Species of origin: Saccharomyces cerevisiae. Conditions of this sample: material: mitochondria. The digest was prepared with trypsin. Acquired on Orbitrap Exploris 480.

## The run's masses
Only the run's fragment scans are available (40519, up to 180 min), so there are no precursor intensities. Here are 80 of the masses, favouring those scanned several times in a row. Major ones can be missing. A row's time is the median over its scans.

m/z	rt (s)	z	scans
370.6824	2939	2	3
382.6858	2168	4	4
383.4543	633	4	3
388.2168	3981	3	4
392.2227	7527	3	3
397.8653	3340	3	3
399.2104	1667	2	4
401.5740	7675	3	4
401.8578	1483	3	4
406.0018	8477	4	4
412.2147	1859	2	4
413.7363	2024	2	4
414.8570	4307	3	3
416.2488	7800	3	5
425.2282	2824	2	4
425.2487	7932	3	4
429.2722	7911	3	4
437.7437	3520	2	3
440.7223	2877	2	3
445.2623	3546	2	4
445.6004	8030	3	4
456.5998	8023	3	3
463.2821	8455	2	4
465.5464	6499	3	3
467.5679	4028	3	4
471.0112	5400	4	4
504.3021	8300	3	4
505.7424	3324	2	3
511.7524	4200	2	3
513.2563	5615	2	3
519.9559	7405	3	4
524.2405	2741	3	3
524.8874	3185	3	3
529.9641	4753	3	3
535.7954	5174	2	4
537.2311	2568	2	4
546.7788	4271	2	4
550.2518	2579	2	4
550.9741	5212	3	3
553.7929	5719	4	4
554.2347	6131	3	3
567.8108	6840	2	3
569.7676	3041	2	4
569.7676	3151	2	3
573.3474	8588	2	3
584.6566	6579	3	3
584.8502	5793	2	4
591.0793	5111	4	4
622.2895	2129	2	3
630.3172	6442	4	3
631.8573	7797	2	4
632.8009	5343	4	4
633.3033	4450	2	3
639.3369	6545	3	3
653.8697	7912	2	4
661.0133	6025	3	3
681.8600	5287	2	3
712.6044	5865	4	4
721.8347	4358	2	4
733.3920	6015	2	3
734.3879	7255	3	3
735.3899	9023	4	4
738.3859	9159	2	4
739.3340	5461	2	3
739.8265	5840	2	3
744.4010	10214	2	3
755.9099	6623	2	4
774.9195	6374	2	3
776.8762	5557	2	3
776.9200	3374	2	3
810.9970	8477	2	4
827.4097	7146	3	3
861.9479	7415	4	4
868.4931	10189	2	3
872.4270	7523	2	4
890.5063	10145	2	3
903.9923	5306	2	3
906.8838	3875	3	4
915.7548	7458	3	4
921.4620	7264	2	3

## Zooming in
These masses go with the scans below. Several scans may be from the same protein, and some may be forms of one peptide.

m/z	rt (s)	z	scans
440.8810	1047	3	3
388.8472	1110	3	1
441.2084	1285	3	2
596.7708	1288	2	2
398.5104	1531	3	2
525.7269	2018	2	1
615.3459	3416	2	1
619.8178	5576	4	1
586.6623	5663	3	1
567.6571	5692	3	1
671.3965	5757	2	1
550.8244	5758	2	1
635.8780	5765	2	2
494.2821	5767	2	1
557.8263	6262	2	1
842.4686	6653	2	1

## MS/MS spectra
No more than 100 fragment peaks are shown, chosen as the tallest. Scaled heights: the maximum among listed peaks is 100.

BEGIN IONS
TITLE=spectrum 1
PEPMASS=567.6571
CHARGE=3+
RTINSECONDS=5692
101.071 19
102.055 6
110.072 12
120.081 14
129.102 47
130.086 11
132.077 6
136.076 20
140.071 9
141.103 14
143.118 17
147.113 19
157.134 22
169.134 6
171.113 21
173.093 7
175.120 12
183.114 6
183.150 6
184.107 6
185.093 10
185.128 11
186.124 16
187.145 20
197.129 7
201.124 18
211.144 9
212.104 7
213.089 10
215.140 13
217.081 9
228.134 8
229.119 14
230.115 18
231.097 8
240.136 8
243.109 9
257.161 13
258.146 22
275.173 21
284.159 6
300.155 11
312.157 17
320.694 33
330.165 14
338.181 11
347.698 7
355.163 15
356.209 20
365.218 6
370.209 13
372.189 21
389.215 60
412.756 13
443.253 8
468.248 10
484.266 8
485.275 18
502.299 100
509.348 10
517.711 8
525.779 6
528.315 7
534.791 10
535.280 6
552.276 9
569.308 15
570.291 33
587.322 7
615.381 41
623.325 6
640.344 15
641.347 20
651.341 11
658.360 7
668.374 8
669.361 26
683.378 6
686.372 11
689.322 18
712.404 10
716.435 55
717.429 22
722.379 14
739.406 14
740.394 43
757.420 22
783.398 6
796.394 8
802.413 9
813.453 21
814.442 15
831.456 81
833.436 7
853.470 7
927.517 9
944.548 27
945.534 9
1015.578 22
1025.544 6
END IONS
Putative peptide: QTGKTAVALDTILNQK
Probability: 99%
Other possibilities: none
Fragment ions: 101.071 (a1); 129.102 (y1-H2O); 130.086 (y1-NH3); 143.118 (int AV-CO); 147.113 (y1); 157.134 (int AL-CO); 171.113 (int AV); 173.093 (int TA); 185.128 (int AL); 186.124 (int GK); 187.145 (int TI-CO); 197.129 (int TI-H2O); 201.124 (int LD-CO); 212.104 (b2-H2O); 213.089 (b2-NH3); 215.140 (int TI); 217.081 (int DT); 228.134 (int LN); 229.119 (int LD); 230.115 (b2); 243.109 (int NQ); 257.161 (y2-H2O); 258.146 (y2-NH3); 275.173 (y2); 300.155 (int ALD); 312.157 (int LDT-H2O); 330.165 (int LDT); 370.209 (b8-H2O++); 372.189 (y3-NH3); 389.215 (y3); 443.253 (int LDTI); 484.266 (b10-H2O++); 485.275 (y4-NH3); 502.299 (y4); 534.791 (b11-H2O++); 535.280 (b11-NH3++); 569.308 (b6-H2O); 570.291 (b6-NH3); 587.322 (b6); 615.381 (y5); 668.374 (b7-H2O); 669.361 (b7-NH3); 716.435 (y6); 739.406 (b8-H2O); 740.394 (b8-NH3); 757.420 (b8); 813.453 (y7-H2O); 814.442 (y7-NH3); 831.456 (y7); 853.470 (b9-NH3); 927.517 (y8-NH3); 944.548 (y8); 1015.578 (y9)

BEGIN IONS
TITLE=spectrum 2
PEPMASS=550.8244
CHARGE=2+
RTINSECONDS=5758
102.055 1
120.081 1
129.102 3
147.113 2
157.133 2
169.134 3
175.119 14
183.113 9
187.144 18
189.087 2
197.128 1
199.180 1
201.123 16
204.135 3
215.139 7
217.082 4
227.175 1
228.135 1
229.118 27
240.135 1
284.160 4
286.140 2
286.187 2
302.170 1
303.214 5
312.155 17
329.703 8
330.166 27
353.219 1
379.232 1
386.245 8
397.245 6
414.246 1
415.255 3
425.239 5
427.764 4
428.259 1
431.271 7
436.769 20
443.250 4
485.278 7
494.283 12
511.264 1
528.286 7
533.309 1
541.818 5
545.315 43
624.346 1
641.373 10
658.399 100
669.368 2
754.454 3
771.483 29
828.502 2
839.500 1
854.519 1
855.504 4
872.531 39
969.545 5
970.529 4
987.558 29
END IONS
Putative peptide: LDTILNQKR
Probability: 99%
Other possibilities: none
Fragment ions: 175.119 (y1); 187.144 (int TI-CO); 189.087 (int DT-CO); 197.128 (int TI-H2O); 199.180 (int IL-CO); 201.123 (a2); 215.139 (int TI); 217.082 (int DT); 227.175 (int IL); 228.135 (int LN); 229.118 (b2); 286.187 (y2-NH3); 302.170 (a3); 303.214 (y2); 312.155 (b3-H2O); 329.703 (y5++); 330.166 (b3); 386.245 (y6++); 414.246 (y3-NH3); 415.255 (a4); 425.239 (b4-H2O); 427.764 (y7-H2O++); 428.259 (y7-NH3++); 431.271 (y3); 436.769 (y7++); 443.250 (b4); 485.278 (y8-H2O++); 494.283 (y8++); 528.286 (y4-NH3); 541.818 (precursor-H2O++); 545.315 (y4); 641.373 (y5-NH3); 658.399 (y5); 754.454 (y6-NH3); 771.483 (y6); 854.519 (y7-H2O); 855.504 (y7-NH3); 872.531 (y7); 969.545 (y8-H2O); 970.529 (y8-NH3); 987.558 (y8)

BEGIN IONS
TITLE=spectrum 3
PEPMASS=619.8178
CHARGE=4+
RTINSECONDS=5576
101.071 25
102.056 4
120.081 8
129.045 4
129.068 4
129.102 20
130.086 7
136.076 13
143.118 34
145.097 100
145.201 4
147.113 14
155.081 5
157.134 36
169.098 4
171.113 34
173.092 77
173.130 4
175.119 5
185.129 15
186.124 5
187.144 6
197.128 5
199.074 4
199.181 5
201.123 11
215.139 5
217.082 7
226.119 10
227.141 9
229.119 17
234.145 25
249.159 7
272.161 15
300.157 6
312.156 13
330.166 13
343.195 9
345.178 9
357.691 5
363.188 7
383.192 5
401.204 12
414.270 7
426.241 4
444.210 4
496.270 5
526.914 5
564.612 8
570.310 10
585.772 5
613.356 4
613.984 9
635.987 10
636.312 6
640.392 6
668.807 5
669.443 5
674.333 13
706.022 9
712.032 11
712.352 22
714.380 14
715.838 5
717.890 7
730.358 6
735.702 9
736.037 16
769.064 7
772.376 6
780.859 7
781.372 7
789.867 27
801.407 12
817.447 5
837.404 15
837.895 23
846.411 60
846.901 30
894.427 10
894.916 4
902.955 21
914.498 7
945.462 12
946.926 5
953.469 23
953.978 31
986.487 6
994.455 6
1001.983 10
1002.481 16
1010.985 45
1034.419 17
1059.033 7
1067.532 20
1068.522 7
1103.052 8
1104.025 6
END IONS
Putative peptide: TAVALDTILNQKRW(ox)NNGSDESK
Probability: 65%
Other possibilities: none
Fragment ions: 101.071 (imm(Q)); 102.056 (imm(E)); 129.102 (y1-H2O); 130.086 (y1-NH3); 143.118 (int AV-CO); 145.097 (a2); 147.113 (y1); 155.081 (b2-H2O); 157.134 (int AL-CO); 171.113 (int AV); 173.092 (b2); 185.129 (int AL); 187.144 (int TI-CO); 197.128 (int TI-H2O); 201.123 (int LD-CO); 215.139 (int TI); 217.082 (int DT); 229.119 (int LD); 234.145 (y2); 272.161 (b3); 300.157 (int ALD); 312.156 (int LDT-H2O); 330.166 (int LDT); 343.195 (b4); 345.178 (y3-H2O); 363.188 (y3); 401.204 (int ALDT); 526.914 (y13+++); 564.612 (y14+++); 635.987 (y16+++); 674.333 (y17+++); 735.702 (y19+++); 736.037 (y19+++ 13C); 780.859 (y13-H2O++); 789.867 (y13++); 837.404 (y14-H2O++); 837.895 (y14-NH3++); 846.411 (y14++); 902.955 (y15++); 953.469 (y16++); 953.978 (y16++ 13C); 1001.983 (y17-H2O++); 1002.481 (y17-NH3++); 1010.985 (y17++); 1034.419 (y9-H2O); 1067.532 (y18++); 1103.052 (y19++)

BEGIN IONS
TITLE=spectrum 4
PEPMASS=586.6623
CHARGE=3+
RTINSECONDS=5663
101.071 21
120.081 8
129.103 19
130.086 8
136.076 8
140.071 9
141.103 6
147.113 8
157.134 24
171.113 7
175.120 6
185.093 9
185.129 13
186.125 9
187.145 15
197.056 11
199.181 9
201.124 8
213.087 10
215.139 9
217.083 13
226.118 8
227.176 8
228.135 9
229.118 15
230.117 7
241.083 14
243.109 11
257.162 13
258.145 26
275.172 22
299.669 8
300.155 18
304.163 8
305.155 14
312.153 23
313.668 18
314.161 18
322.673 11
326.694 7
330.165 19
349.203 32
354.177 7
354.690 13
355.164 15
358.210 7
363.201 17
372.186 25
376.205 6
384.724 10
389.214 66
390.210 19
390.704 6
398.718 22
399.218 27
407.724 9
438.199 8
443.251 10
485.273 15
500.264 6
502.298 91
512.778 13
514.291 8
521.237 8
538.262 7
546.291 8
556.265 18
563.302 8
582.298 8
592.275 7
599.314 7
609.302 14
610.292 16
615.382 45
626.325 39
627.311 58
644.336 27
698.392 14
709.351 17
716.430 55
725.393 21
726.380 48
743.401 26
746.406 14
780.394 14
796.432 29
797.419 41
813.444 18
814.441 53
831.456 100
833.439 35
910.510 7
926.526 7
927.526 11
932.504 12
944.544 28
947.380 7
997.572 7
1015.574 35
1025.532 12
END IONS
Against scan 1, the neutral mass is about 57.02 Da heavier. The peaks in common include scan 1's y2, y3, y4, y5, y6, y7, y8 and y9. Shifted by that mass: that scan's b6 to 644.336, b8 to 814.441.
Putative peptide: QTGK(cam)TAVALDTILNQK
Probability: 70%
Other possibilities: none
Fragment ions: 101.071 (a1); 129.103 (y1-H2O); 130.086 (y1-NH3); 147.113 (y1); 157.134 (int AL-CO); 171.113 (int AV); 185.129 (int AL); 187.145 (int TI-CO); 199.181 (int IL-CO); 201.124 (int LD-CO); 213.087 (b2-NH3); 215.139 (int TI); 217.083 (int DT); 227.176 (int IL); 228.135 (int LN); 229.118 (int LD); 230.117 (b2); 243.109 (int NQ); 257.162 (y2-H2O); 258.145 (y2-NH3); 275.172 (y2); 300.155 (int ALD); 312.153 (int LDT-H2O); 313.668 (b6-H2O++); 314.161 (b6-NH3++); 322.673 (b6++); 330.165 (int LDT); 358.210 (int K(cam)TA); 363.201 (b7-H2O++); 372.186 (y3-NH3); 389.214 (y3); 398.718 (b8-H2O++); 407.724 (b8++); 443.251 (int LDTI); 485.273 (y4-NH3); 502.298 (y4); 512.778 (b10-H2O++); 563.302 (b11-H2O++); 615.382 (y5); 626.325 (b6-H2O); 627.311 (b6-NH3); 644.336 (b6); 716.430 (y6); 725.393 (b7-H2O); 726.380 (b7-NH3); 743.401 (b7); 796.432 (b8-H2O); 797.419 (b8-NH3); 813.444 (y7-H2O); 814.441 (b8); 831.456 (y7); 926.526 (y8-H2O); 927.526 (b9); 944.544 (y8); 997.572 (y9-H2O); 1015.574 (y9); 1025.532 (b10-NH3)

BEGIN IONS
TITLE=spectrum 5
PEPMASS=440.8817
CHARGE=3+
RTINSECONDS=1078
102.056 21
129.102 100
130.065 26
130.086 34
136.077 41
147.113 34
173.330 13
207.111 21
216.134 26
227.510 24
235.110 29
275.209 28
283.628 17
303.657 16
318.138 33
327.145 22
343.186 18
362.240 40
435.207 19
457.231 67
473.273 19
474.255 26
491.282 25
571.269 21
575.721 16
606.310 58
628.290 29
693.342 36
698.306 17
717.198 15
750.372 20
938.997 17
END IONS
Putative peptide: RWNNGSDESKK
Probability: 99%
Other possibilities: none
Fragment ions: 102.056 (imm(E)); 129.102 (y1-H2O); 130.086 (y1-NH3); 147.113 (y1); 216.134 (int SK); 275.209 (y2); 303.657 (y5++); 343.186 (b2); 362.240 (y3); 435.207 (precursor-NH3+++); 457.231 (b3); 473.273 (y4-H2O); 474.255 (y4-NH3); 491.282 (y4); 571.269 (b4); 606.310 (y5); 628.290 (b5); 693.342 (y6); 698.306 (b6-NH3); 750.372 (y7)

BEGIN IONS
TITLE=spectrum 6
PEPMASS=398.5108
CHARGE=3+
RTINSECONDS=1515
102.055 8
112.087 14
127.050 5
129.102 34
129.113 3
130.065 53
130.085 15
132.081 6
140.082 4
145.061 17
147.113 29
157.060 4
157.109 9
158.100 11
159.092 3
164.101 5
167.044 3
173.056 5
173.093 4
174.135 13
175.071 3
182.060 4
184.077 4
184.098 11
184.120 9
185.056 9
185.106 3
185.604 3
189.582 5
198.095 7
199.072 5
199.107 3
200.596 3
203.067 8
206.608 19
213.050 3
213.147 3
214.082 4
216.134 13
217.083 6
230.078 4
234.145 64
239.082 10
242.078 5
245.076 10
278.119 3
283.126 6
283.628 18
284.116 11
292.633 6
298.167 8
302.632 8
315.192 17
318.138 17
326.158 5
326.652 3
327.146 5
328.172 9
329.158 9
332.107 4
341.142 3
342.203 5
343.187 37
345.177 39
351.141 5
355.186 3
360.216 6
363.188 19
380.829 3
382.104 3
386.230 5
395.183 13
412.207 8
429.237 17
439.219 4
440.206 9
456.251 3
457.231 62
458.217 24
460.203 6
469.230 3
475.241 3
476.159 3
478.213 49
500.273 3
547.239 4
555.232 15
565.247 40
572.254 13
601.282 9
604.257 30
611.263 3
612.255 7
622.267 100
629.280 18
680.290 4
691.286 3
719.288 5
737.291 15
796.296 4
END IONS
Relative to scan 5, the neutral mass is about 127.11 Da lighter. Shared peaks include scan 5's b2, b3 and y1.
Putative peptide: RWNN(deam)GSDESK
Probability: 95%
Other possibilities: none
Fragment ions: 102.055 (imm(E)); 112.087 (imm(R-NH3)); 127.050 (int GS-H2O); 129.102 (y1-H2O); 129.113 (a1); 130.085 (y1-NH3); 145.061 (int GS); 147.113 (y1); 159.092 (imm(W)); 173.056 (int N(deam)G); 173.093 (y3-H2O++); 175.071 (int SD-CO); 185.056 (int SD-H2O); 199.072 (int ES-H2O); 203.067 (int SD); 216.134 (y2-H2O); 217.083 (int ES); 230.078 (int NN(deam)); 234.145 (y2); 245.076 (int DE); 278.119 (b4-NH3++); 283.126 (y5++); 302.632 (y6-H2O++); 315.192 (a2); 326.158 (b2-NH3); 332.107 (int SDE); 343.187 (b2); 345.177 (y3-H2O); 363.188 (y3); 429.237 (a3); 439.219 (b3-H2O); 440.206 (b3-NH3); 457.231 (b3); 460.203 (y4-H2O); 478.213 (y4); 547.239 (y5-H2O); 555.232 (b4-NH3); 565.247 (y5); 572.254 (b4); 601.282 (a5); 604.257 (y6-H2O); 611.263 (b5-H2O); 612.255 (b5-NH3); 622.267 (y6); 629.280 (b5); 719.288 (y7-H2O); 737.291 (y7)

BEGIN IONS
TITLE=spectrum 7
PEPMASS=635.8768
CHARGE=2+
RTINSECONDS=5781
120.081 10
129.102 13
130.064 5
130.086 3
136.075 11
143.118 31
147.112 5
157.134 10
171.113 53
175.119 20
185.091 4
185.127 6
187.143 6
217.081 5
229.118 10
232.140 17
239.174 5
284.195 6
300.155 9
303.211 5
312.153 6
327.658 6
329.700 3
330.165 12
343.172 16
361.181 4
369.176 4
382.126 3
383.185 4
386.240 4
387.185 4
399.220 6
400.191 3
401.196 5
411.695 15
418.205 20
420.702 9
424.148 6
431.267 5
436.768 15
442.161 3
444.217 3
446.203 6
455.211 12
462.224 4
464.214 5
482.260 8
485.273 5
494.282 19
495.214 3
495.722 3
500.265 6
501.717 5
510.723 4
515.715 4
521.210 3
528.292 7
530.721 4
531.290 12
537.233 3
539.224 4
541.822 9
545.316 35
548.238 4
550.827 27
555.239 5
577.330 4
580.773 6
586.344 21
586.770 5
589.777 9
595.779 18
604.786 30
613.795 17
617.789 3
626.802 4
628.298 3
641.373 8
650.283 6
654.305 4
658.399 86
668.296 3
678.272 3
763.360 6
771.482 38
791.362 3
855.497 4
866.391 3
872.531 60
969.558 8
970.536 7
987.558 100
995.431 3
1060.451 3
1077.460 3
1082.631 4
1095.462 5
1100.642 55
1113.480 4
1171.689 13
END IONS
Against scan 2, this peptide measures about 170.10 Da heavier. Shared peaks include that scan's y5, y5++, y6, y6++, y7, y7++, y8 and y8++. Shifted by that mass: that scan's b2 to 399.220 (b4 here), b3 to 500.265 (b5 here).
Putative peptide: VALDTILNQKR
Probability: 99%
Other possibilities: none
Fragment ions: 143.118 (a2); 157.134 (int AL-CO); 171.113 (b2); 175.119 (y1); 185.127 (int AL); 217.081 (int DT); 229.118 (int LD); 284.195 (b3); 300.155 (int ALD); 303.211 (y2); 312.153 (int LDT-H2O); 329.700 (y5++); 330.165 (int LDT); 386.240 (y6++); 399.220 (b4); 431.267 (y3); 436.768 (y7++); 482.260 (b5-H2O); 485.273 (y8-H2O++); 494.282 (y8++); 500.265 (b5); 528.292 (y4-NH3); 541.822 (y9-H2O++); 545.316 (y4); 550.827 (y9++); 577.330 (y10-H2O++); 586.344 (y10++); 641.373 (y5-NH3); 658.399 (y5); 771.482 (y6); 855.497 (y7-NH3); 872.531 (y7); 969.558 (y8-H2O); 970.536 (y8-NH3); 987.558 (y8); 1082.631 (y9-H2O); 1100.642 (y9); 1171.689 (y10)

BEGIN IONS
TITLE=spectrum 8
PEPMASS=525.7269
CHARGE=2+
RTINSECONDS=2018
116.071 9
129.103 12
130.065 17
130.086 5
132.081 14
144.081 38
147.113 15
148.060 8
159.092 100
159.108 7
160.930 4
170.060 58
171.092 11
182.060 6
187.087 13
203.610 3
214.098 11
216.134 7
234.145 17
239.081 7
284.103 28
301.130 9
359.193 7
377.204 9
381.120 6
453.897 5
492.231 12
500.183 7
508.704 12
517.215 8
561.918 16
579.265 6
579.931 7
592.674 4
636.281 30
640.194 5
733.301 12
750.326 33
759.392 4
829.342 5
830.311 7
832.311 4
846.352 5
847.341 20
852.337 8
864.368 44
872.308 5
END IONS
Putative peptide: WNNGSDE(me)SK
Probability: 90%
Other possibilities: none
Fragment ions: 129.103 (y1-H2O); 130.086 (y1-NH3); 147.113 (y1); 159.092 (imm(W)); 216.134 (y2-H2O); 234.145 (y2); 284.103 (b2-NH3); 301.130 (b2); 359.193 (y3-H2O); 377.204 (y3); 492.231 (y4); 517.215 (precursor-NH3++); 579.265 (y5); 636.281 (y6); 733.301 (y7-NH3); 750.326 (y7); 846.352 (y8-H2O); 847.341 (y8-NH3); 864.368 (y8)

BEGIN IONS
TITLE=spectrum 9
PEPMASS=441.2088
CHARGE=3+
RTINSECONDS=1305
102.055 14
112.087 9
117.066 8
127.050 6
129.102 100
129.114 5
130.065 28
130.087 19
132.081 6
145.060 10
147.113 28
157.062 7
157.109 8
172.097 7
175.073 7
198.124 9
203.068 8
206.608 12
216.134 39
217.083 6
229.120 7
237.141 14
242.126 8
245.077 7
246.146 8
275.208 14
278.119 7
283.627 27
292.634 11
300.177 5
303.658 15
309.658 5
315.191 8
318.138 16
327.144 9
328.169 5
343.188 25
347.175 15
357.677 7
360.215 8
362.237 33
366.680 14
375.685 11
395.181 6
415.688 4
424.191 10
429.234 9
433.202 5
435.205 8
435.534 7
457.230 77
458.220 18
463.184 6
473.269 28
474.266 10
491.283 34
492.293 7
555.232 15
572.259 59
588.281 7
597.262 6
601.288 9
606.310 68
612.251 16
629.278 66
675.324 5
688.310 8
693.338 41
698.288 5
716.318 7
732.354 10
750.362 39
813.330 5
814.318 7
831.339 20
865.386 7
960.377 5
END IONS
Against scan 5, this peptide measures about 0.98 Da heavier. Shared peaks include that scan's y1, y2, y3, y4, y5, y5++, y6 and y7. Shifted by that mass: scan 5's b4 to 572.259, b5 to 629.278.
Putative peptide: RWNN(deam)GSDESKK
Probability: 98%
Other possibilities: none
Fragment ions: 102.055 (imm(E)); 112.087 (imm(R-NH3)); 117.066 (int GS-CO); 127.050 (int GS-H2O); 129.102 (y1-H2O); 129.114 (a1); 130.087 (y1-NH3); 145.060 (int GS); 147.113 (y1); 172.097 (b2++); 175.073 (int SD-CO); 198.124 (int SK-H2O); 203.068 (int SD); 216.134 (int SK); 217.083 (int ES); 229.120 (b3++); 237.141 (y4-H2O++); 245.077 (int DE); 246.146 (y4++); 275.208 (y2); 278.119 (b4-NH3++); 303.658 (y5++); 315.191 (a2); 343.188 (b2); 347.175 (y6++); 362.237 (y3); 366.680 (y7-H2O++); 375.685 (y7++); 424.191 (y8-H2O++); 429.234 (a3); 433.202 (y8++); 435.205 (precursor-H2O+++); 435.534 (precursor-NH3+++); 457.230 (b3); 473.269 (y4-H2O); 491.283 (y4); 555.232 (b4-NH3); 572.259 (b4); 601.288 (a5); 606.310 (y5); 612.251 (b5-NH3); 629.278 (b5); 675.324 (y6-H2O); 693.338 (y6); 716.318 (b6); 732.354 (y7-H2O); 750.362 (y7); 813.330 (b7-H2O); 814.318 (b7-NH3); 831.339 (b7); 865.386 (y8); 960.377 (b8)

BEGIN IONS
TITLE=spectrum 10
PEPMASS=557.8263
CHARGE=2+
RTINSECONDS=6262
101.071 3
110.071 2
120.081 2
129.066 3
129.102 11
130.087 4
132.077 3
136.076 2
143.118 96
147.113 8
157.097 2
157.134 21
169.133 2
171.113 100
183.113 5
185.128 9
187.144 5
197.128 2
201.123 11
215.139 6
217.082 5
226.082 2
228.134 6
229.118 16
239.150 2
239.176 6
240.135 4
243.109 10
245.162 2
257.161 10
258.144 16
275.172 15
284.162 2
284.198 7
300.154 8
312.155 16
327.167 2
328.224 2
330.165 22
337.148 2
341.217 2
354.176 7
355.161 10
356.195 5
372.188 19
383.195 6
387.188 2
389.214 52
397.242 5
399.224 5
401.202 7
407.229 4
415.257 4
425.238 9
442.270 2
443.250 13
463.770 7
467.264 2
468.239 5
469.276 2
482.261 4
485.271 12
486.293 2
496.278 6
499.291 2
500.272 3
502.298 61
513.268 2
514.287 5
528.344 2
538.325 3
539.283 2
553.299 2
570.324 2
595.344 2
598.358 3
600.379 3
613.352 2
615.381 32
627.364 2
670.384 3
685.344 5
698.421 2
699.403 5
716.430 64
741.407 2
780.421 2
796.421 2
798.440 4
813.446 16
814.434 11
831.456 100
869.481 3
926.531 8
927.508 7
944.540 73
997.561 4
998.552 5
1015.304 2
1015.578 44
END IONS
Against scan 7, the neutral mass is about 156.10 Da lighter. Recurring here: that scan's b2, b3, b4 and b5. Shifted by that mass: that scan's y2 to 147.113 (y1 here), y3 to 275.172 (y2 here), y4 to 389.214 (y3 here), y5 to 502.298 (y4 here), y6 to 615.381 (y5 here).
Putative peptide: VALDTILNQK
Probability: 99%
Other possibilities: none
Fragment ions: 101.071 (imm(Q)); 129.102 (y1-H2O); 130.087 (y1-NH3); 143.118 (a2); 147.113 (y1); 157.134 (int AL-CO); 171.113 (b2); 185.128 (int AL); 187.144 (int TI-CO); 197.128 (int TI-H2O); 201.123 (int LD-CO); 215.139 (int TI); 217.082 (int DT); 228.134 (int LN); 229.118 (int LD); 243.109 (int NQ); 257.161 (y2-H2O); 258.144 (y2-NH3); 275.172 (y2); 284.198 (b3); 300.154 (int ALD); 312.155 (int LDT-H2O); 328.224 (int TIL); 330.165 (int LDT); 341.217 (int ILN); 356.195 (int LNQ); 372.188 (y3-NH3); 389.214 (y3); 399.224 (b4); 401.202 (int ALDT); 407.229 (y7-H2O++); 443.250 (int LDTI); 463.770 (y8-H2O++); 469.276 (int ILNQ); 482.261 (b5-H2O); 485.271 (y4-NH3); 499.291 (y9-H2O++); 500.272 (b5); 502.298 (y4); 595.344 (b6-H2O); 598.358 (y5-NH3); 613.352 (b6); 615.381 (y5); 698.421 (y6-H2O); 699.403 (y6-NH3); 716.430 (y6); 813.446 (y7-H2O); 814.434 (y7-NH3); 831.456 (y7); 926.531 (y8-H2O); 927.508 (y8-NH3); 944.540 (y8); 997.561 (y9-H2O); 998.552 (y9-NH3); 1015.578 (y9)

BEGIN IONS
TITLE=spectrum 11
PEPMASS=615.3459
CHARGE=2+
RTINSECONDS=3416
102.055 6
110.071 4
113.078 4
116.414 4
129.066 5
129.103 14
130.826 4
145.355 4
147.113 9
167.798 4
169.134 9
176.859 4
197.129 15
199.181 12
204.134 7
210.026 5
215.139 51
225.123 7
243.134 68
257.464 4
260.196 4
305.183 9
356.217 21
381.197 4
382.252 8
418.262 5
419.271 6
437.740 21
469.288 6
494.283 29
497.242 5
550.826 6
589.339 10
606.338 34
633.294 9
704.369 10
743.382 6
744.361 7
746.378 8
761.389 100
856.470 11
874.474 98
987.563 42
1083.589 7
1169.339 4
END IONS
Putative peptide: ELIIGDRQTGK
Probability: 99%
Other possibilities: none
Fragment ions: 102.055 (a1); 129.103 (y1-H2O); 147.113 (y1); 204.134 (y2); 215.139 (a2); 225.123 (b2-H2O); 243.134 (b2); 305.183 (y3); 356.217 (b3); 381.197 (y7++); 437.740 (y8++); 494.283 (y9++); 550.826 (y10++); 589.339 (y5); 606.338 (precursor-H2O++); 704.369 (y6); 743.382 (y7-H2O); 744.361 (y7-NH3); 761.389 (y7); 856.470 (y8-H2O); 874.474 (y8); 987.563 (y9)

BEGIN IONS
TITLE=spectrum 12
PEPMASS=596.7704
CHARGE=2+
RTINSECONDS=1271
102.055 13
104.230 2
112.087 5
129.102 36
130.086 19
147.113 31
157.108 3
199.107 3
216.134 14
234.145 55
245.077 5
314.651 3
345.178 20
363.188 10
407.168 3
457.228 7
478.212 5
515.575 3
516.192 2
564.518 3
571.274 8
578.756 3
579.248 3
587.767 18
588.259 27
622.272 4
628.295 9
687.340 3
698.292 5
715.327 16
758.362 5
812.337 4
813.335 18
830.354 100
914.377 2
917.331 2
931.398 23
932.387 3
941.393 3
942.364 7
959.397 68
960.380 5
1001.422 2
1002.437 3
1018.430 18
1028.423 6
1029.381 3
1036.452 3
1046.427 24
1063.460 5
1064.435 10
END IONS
Relative to scan 6, this peptide measures about 0.98 Da lighter. Recurring here: that scan's b3, y1, y2, y3, y4 and y6. Shifted by that mass: scan 6's b4 to 571.274, b5 to 628.295.
Putative peptide: RWNNGSDESK
Probability: 99%
Other possibilities: none
Fragment ions: 102.055 (imm(E)); 112.087 (imm(R-NH3)); 129.102 (y1-H2O); 130.086 (y1-NH3); 147.113 (y1); 216.134 (y2-H2O); 234.145 (y2); 245.077 (int DE); 314.651 (b5++); 345.178 (y3-H2O); 363.188 (y3); 407.168 (b7-NH3++); 457.228 (b3); 478.212 (y4); 571.274 (b4); 587.767 (precursor-H2O++); 588.259 (precursor-NH3++); 622.272 (y6); 628.295 (b5); 715.327 (b6); 812.337 (b7-H2O); 813.335 (b7-NH3); 830.354 (b7); 931.398 (a8); 941.393 (b8-H2O); 942.364 (b8-NH3); 959.397 (b8); 1018.430 (y9-H2O); 1028.423 (b9-H2O); 1046.427 (b9)

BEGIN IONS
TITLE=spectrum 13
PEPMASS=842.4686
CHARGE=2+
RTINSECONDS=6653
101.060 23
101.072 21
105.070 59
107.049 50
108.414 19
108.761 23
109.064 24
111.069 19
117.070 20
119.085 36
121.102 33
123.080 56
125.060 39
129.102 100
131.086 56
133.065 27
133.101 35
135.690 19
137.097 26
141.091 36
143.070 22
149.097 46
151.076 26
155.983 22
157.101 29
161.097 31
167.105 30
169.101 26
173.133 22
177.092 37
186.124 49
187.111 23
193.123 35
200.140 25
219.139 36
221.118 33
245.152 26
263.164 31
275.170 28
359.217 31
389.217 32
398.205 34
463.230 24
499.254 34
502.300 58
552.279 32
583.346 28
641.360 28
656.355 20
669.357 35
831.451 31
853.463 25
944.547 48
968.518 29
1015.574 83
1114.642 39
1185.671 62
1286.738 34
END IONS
Relative to scan 1, the neutral mass is about 17.03 Da lighter. Recurring here: that scan's y2, y3, y4, y7, y8 and y9.
Putative peptide: (pyro)-QTGKTAVALDTILNQK
Probability: 99%
Other possibilities: none
Fragment ions: 101.072 (imm(Q)); 129.102 (y1-H2O); 275.170 (y2); 389.217 (y3); 398.205 (b4); 499.254 (b5); 502.300 (y4); 552.279 (b6-H2O); 641.360 (a7); 669.357 (b7); 831.451 (y7); 853.463 (b9); 944.547 (y8); 968.518 (b10); 1015.574 (y9); 1114.642 (y10); 1185.671 (y11); 1286.738 (y12)

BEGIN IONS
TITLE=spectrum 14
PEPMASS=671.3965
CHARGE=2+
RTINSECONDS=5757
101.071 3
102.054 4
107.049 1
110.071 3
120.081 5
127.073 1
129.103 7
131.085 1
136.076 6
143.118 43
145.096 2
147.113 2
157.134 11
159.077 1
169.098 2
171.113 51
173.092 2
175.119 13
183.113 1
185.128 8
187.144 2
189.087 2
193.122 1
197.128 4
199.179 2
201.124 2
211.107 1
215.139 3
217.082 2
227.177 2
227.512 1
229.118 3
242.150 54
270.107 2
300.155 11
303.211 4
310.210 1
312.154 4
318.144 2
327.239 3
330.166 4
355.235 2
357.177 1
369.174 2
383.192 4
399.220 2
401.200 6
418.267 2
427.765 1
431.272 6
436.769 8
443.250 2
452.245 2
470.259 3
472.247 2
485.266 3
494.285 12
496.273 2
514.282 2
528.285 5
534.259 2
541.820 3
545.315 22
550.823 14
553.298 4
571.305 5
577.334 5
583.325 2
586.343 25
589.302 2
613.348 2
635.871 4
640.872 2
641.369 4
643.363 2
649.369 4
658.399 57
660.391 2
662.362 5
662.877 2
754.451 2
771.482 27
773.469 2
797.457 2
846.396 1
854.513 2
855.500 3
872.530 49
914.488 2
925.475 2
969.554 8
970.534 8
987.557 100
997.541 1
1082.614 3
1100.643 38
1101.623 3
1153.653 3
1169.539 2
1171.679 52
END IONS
Relative to scan 7, this peptide measures about 71.04 Da heavier. The peaks in common include that scan's y7, y7++, y8, y8++, y9, y9++, y10 and y10++. Moved by the same mass: scan 7's b2 to 242.150 (b3 here), b3 to 355.235 (b4 here), b4 to 470.259 (b5 here), b5 to 571.305 (b6 here).
Putative peptide: AVALDTILNQKR
Probability: 99%
Other possibilities: none
Fragment ions: 101.071 (imm(Q)); 143.118 (a2); 157.134 (int AL-CO); 171.113 (b2); 175.119 (y1); 185.128 (int AL); 187.144 (int TI-CO); 189.087 (int DT-CO); 197.128 (int TI-H2O); 199.179 (int IL-CO); 201.124 (int LD-CO); 215.139 (int TI); 217.082 (int DT); 227.177 (int IL); 229.118 (int LD); 242.150 (b3); 300.155 (int ALD); 303.211 (y2); 312.154 (int LDT-H2O); 327.239 (a4); 330.166 (int LDT); 355.235 (b4); 399.220 (int VALD); 401.200 (int ALDT); 427.765 (y7-H2O++); 431.272 (y3); 436.769 (y7++); 443.250 (int LDTI); 470.259 (b5); 494.285 (y8++); 528.285 (y4-NH3); 541.820 (y9-H2O++); 545.315 (y4); 550.823 (y9++); 553.298 (b6-H2O); 571.305 (b6); 577.334 (y10-H2O++); 586.343 (y10++); 635.871 (y11++); 641.369 (y5-NH3); 658.399 (y5); 662.877 (precursor-NH3++); 754.451 (y6-NH3); 771.482 (y6); 854.513 (y7-H2O); 855.500 (y7-NH3); 872.530 (y7); 969.554 (y8-H2O); 970.534 (y8-NH3); 987.557 (y8); 1100.643 (y9); 1171.679 (y10)

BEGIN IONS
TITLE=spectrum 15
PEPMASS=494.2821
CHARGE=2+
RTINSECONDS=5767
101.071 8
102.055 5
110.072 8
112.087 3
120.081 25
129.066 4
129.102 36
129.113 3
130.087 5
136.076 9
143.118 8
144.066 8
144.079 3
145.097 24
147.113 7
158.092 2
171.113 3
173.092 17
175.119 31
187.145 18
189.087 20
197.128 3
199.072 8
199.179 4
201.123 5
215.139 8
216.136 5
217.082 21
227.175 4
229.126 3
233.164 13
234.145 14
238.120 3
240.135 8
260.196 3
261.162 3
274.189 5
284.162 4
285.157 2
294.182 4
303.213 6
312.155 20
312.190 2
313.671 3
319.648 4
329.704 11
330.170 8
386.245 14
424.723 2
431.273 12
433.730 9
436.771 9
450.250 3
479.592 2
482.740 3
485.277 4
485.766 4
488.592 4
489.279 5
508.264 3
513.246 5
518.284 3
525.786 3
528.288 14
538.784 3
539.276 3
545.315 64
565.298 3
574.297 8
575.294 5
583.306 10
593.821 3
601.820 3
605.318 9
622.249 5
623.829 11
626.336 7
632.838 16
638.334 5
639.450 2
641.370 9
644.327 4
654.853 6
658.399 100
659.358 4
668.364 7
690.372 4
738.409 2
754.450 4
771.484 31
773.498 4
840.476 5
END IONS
Relative to scan 2, this peptide measures about 113.08 Da lighter. The peaks in common include that scan's y2, y3, y4, y5, y5++, y6, y6++ and y7++. Shifted by that mass: scan 2's b3 to 217.082 (b2 here), b4 to 330.170 (b3 here).
Putative peptide: DTILNQKR
Probability: 99%
Other possibilities: none
Fragment ions: 101.071 (imm(Q)); 112.087 (imm(R-NH3)); 129.113 (imm(R)); 158.092 (y1-NH3); 175.119 (y1); 187.145 (int TI-CO); 189.087 (a2); 197.128 (int TI-H2O); 199.072 (b2-H2O); 199.179 (int IL-CO); 215.139 (int TI); 217.082 (b2); 227.175 (int IL); 303.213 (y2); 312.155 (b3-H2O); 329.704 (y5++); 330.170 (b3); 386.245 (y6++); 431.273 (y3); 436.771 (y7++); 485.277 (precursor-H2O++); 485.766 (precursor-NH3++); 528.288 (y4-NH3); 545.315 (y4); 641.370 (y5-NH3); 658.399 (y5); 754.450 (y6-NH3); 771.484 (y6)

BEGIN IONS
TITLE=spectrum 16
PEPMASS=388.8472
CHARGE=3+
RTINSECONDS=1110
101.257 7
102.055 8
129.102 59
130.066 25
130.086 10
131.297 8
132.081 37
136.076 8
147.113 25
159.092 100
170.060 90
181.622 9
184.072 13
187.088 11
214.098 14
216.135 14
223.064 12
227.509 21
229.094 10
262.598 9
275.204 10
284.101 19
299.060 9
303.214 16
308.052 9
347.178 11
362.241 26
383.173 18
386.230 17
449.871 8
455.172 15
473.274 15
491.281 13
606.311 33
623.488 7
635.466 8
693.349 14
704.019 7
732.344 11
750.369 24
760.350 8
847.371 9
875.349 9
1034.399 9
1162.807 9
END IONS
Relative to scan 5, the neutral mass is about 156.10 Da lighter. Shared peaks include that scan's y1, y2, y3, y4, y5, y6 and y7.
Putative peptide: WNNGSDESKK
Probability: 99%
Other possibilities: none
Fragment ions: 102.055 (imm(E)); 129.102 (y1-H2O); 130.086 (y1-NH3); 147.113 (y1); 159.092 (imm(W)); 181.622 (y3++); 216.135 (int SK); 229.094 (int NN); 275.204 (y2); 284.101 (b2-NH3); 347.178 (y6++); 362.241 (y3); 383.173 (precursor-NH3+++); 455.172 (b4-NH3); 473.274 (y4-H2O); 491.281 (y4); 606.311 (y5); 693.349 (y6); 732.344 (y7-H2O); 750.369 (y7); 847.371 (y8-NH3)

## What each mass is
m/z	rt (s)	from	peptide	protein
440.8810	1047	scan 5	RWNNGSDESKK	ATP1
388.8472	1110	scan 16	WNNGSDESKK	ATP1
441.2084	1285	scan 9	RWNN(deam)GSDESKK	ATP1
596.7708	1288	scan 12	RWNNGSDESK	ATP1
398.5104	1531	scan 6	RWNN(deam)GSDESK	ATP1
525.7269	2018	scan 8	WNNGSDE(me)SK	ATP1
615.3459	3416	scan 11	ELIIGDRQTGK	ATP1
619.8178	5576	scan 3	TAVALDTILNQKRW(ox)NNGSDESK (uncertain)	ATP1, if the peptide is right
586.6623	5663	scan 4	QTGK(cam)TAVALDTILNQK (uncertain)	ATP1, if the peptide is right
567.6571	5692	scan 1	QTGKTAVALDTILNQK	ATP1
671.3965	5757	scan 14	AVALDTILNQKR	ATP1
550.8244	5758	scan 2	LDTILNQKR	ATP1
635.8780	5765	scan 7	VALDTILNQKR	ATP1
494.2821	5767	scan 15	DTILNQKR	ATP1
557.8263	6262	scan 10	VALDTILNQK	ATP1
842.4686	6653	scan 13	(pyro)-QTGKTAVALDTILNQK	ATP1

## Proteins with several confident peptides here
- Scans 1, 2, 5, 6, 7, 8, 9, 10, 11, 12, 13, 14, 15 and 16: 11 peptides of ATP synthase subunit alpha, mitochondrial (ATP1, P07251). These scans cover residues 202-235 of its 545 residues. Scans 3 and 4 may belong here too.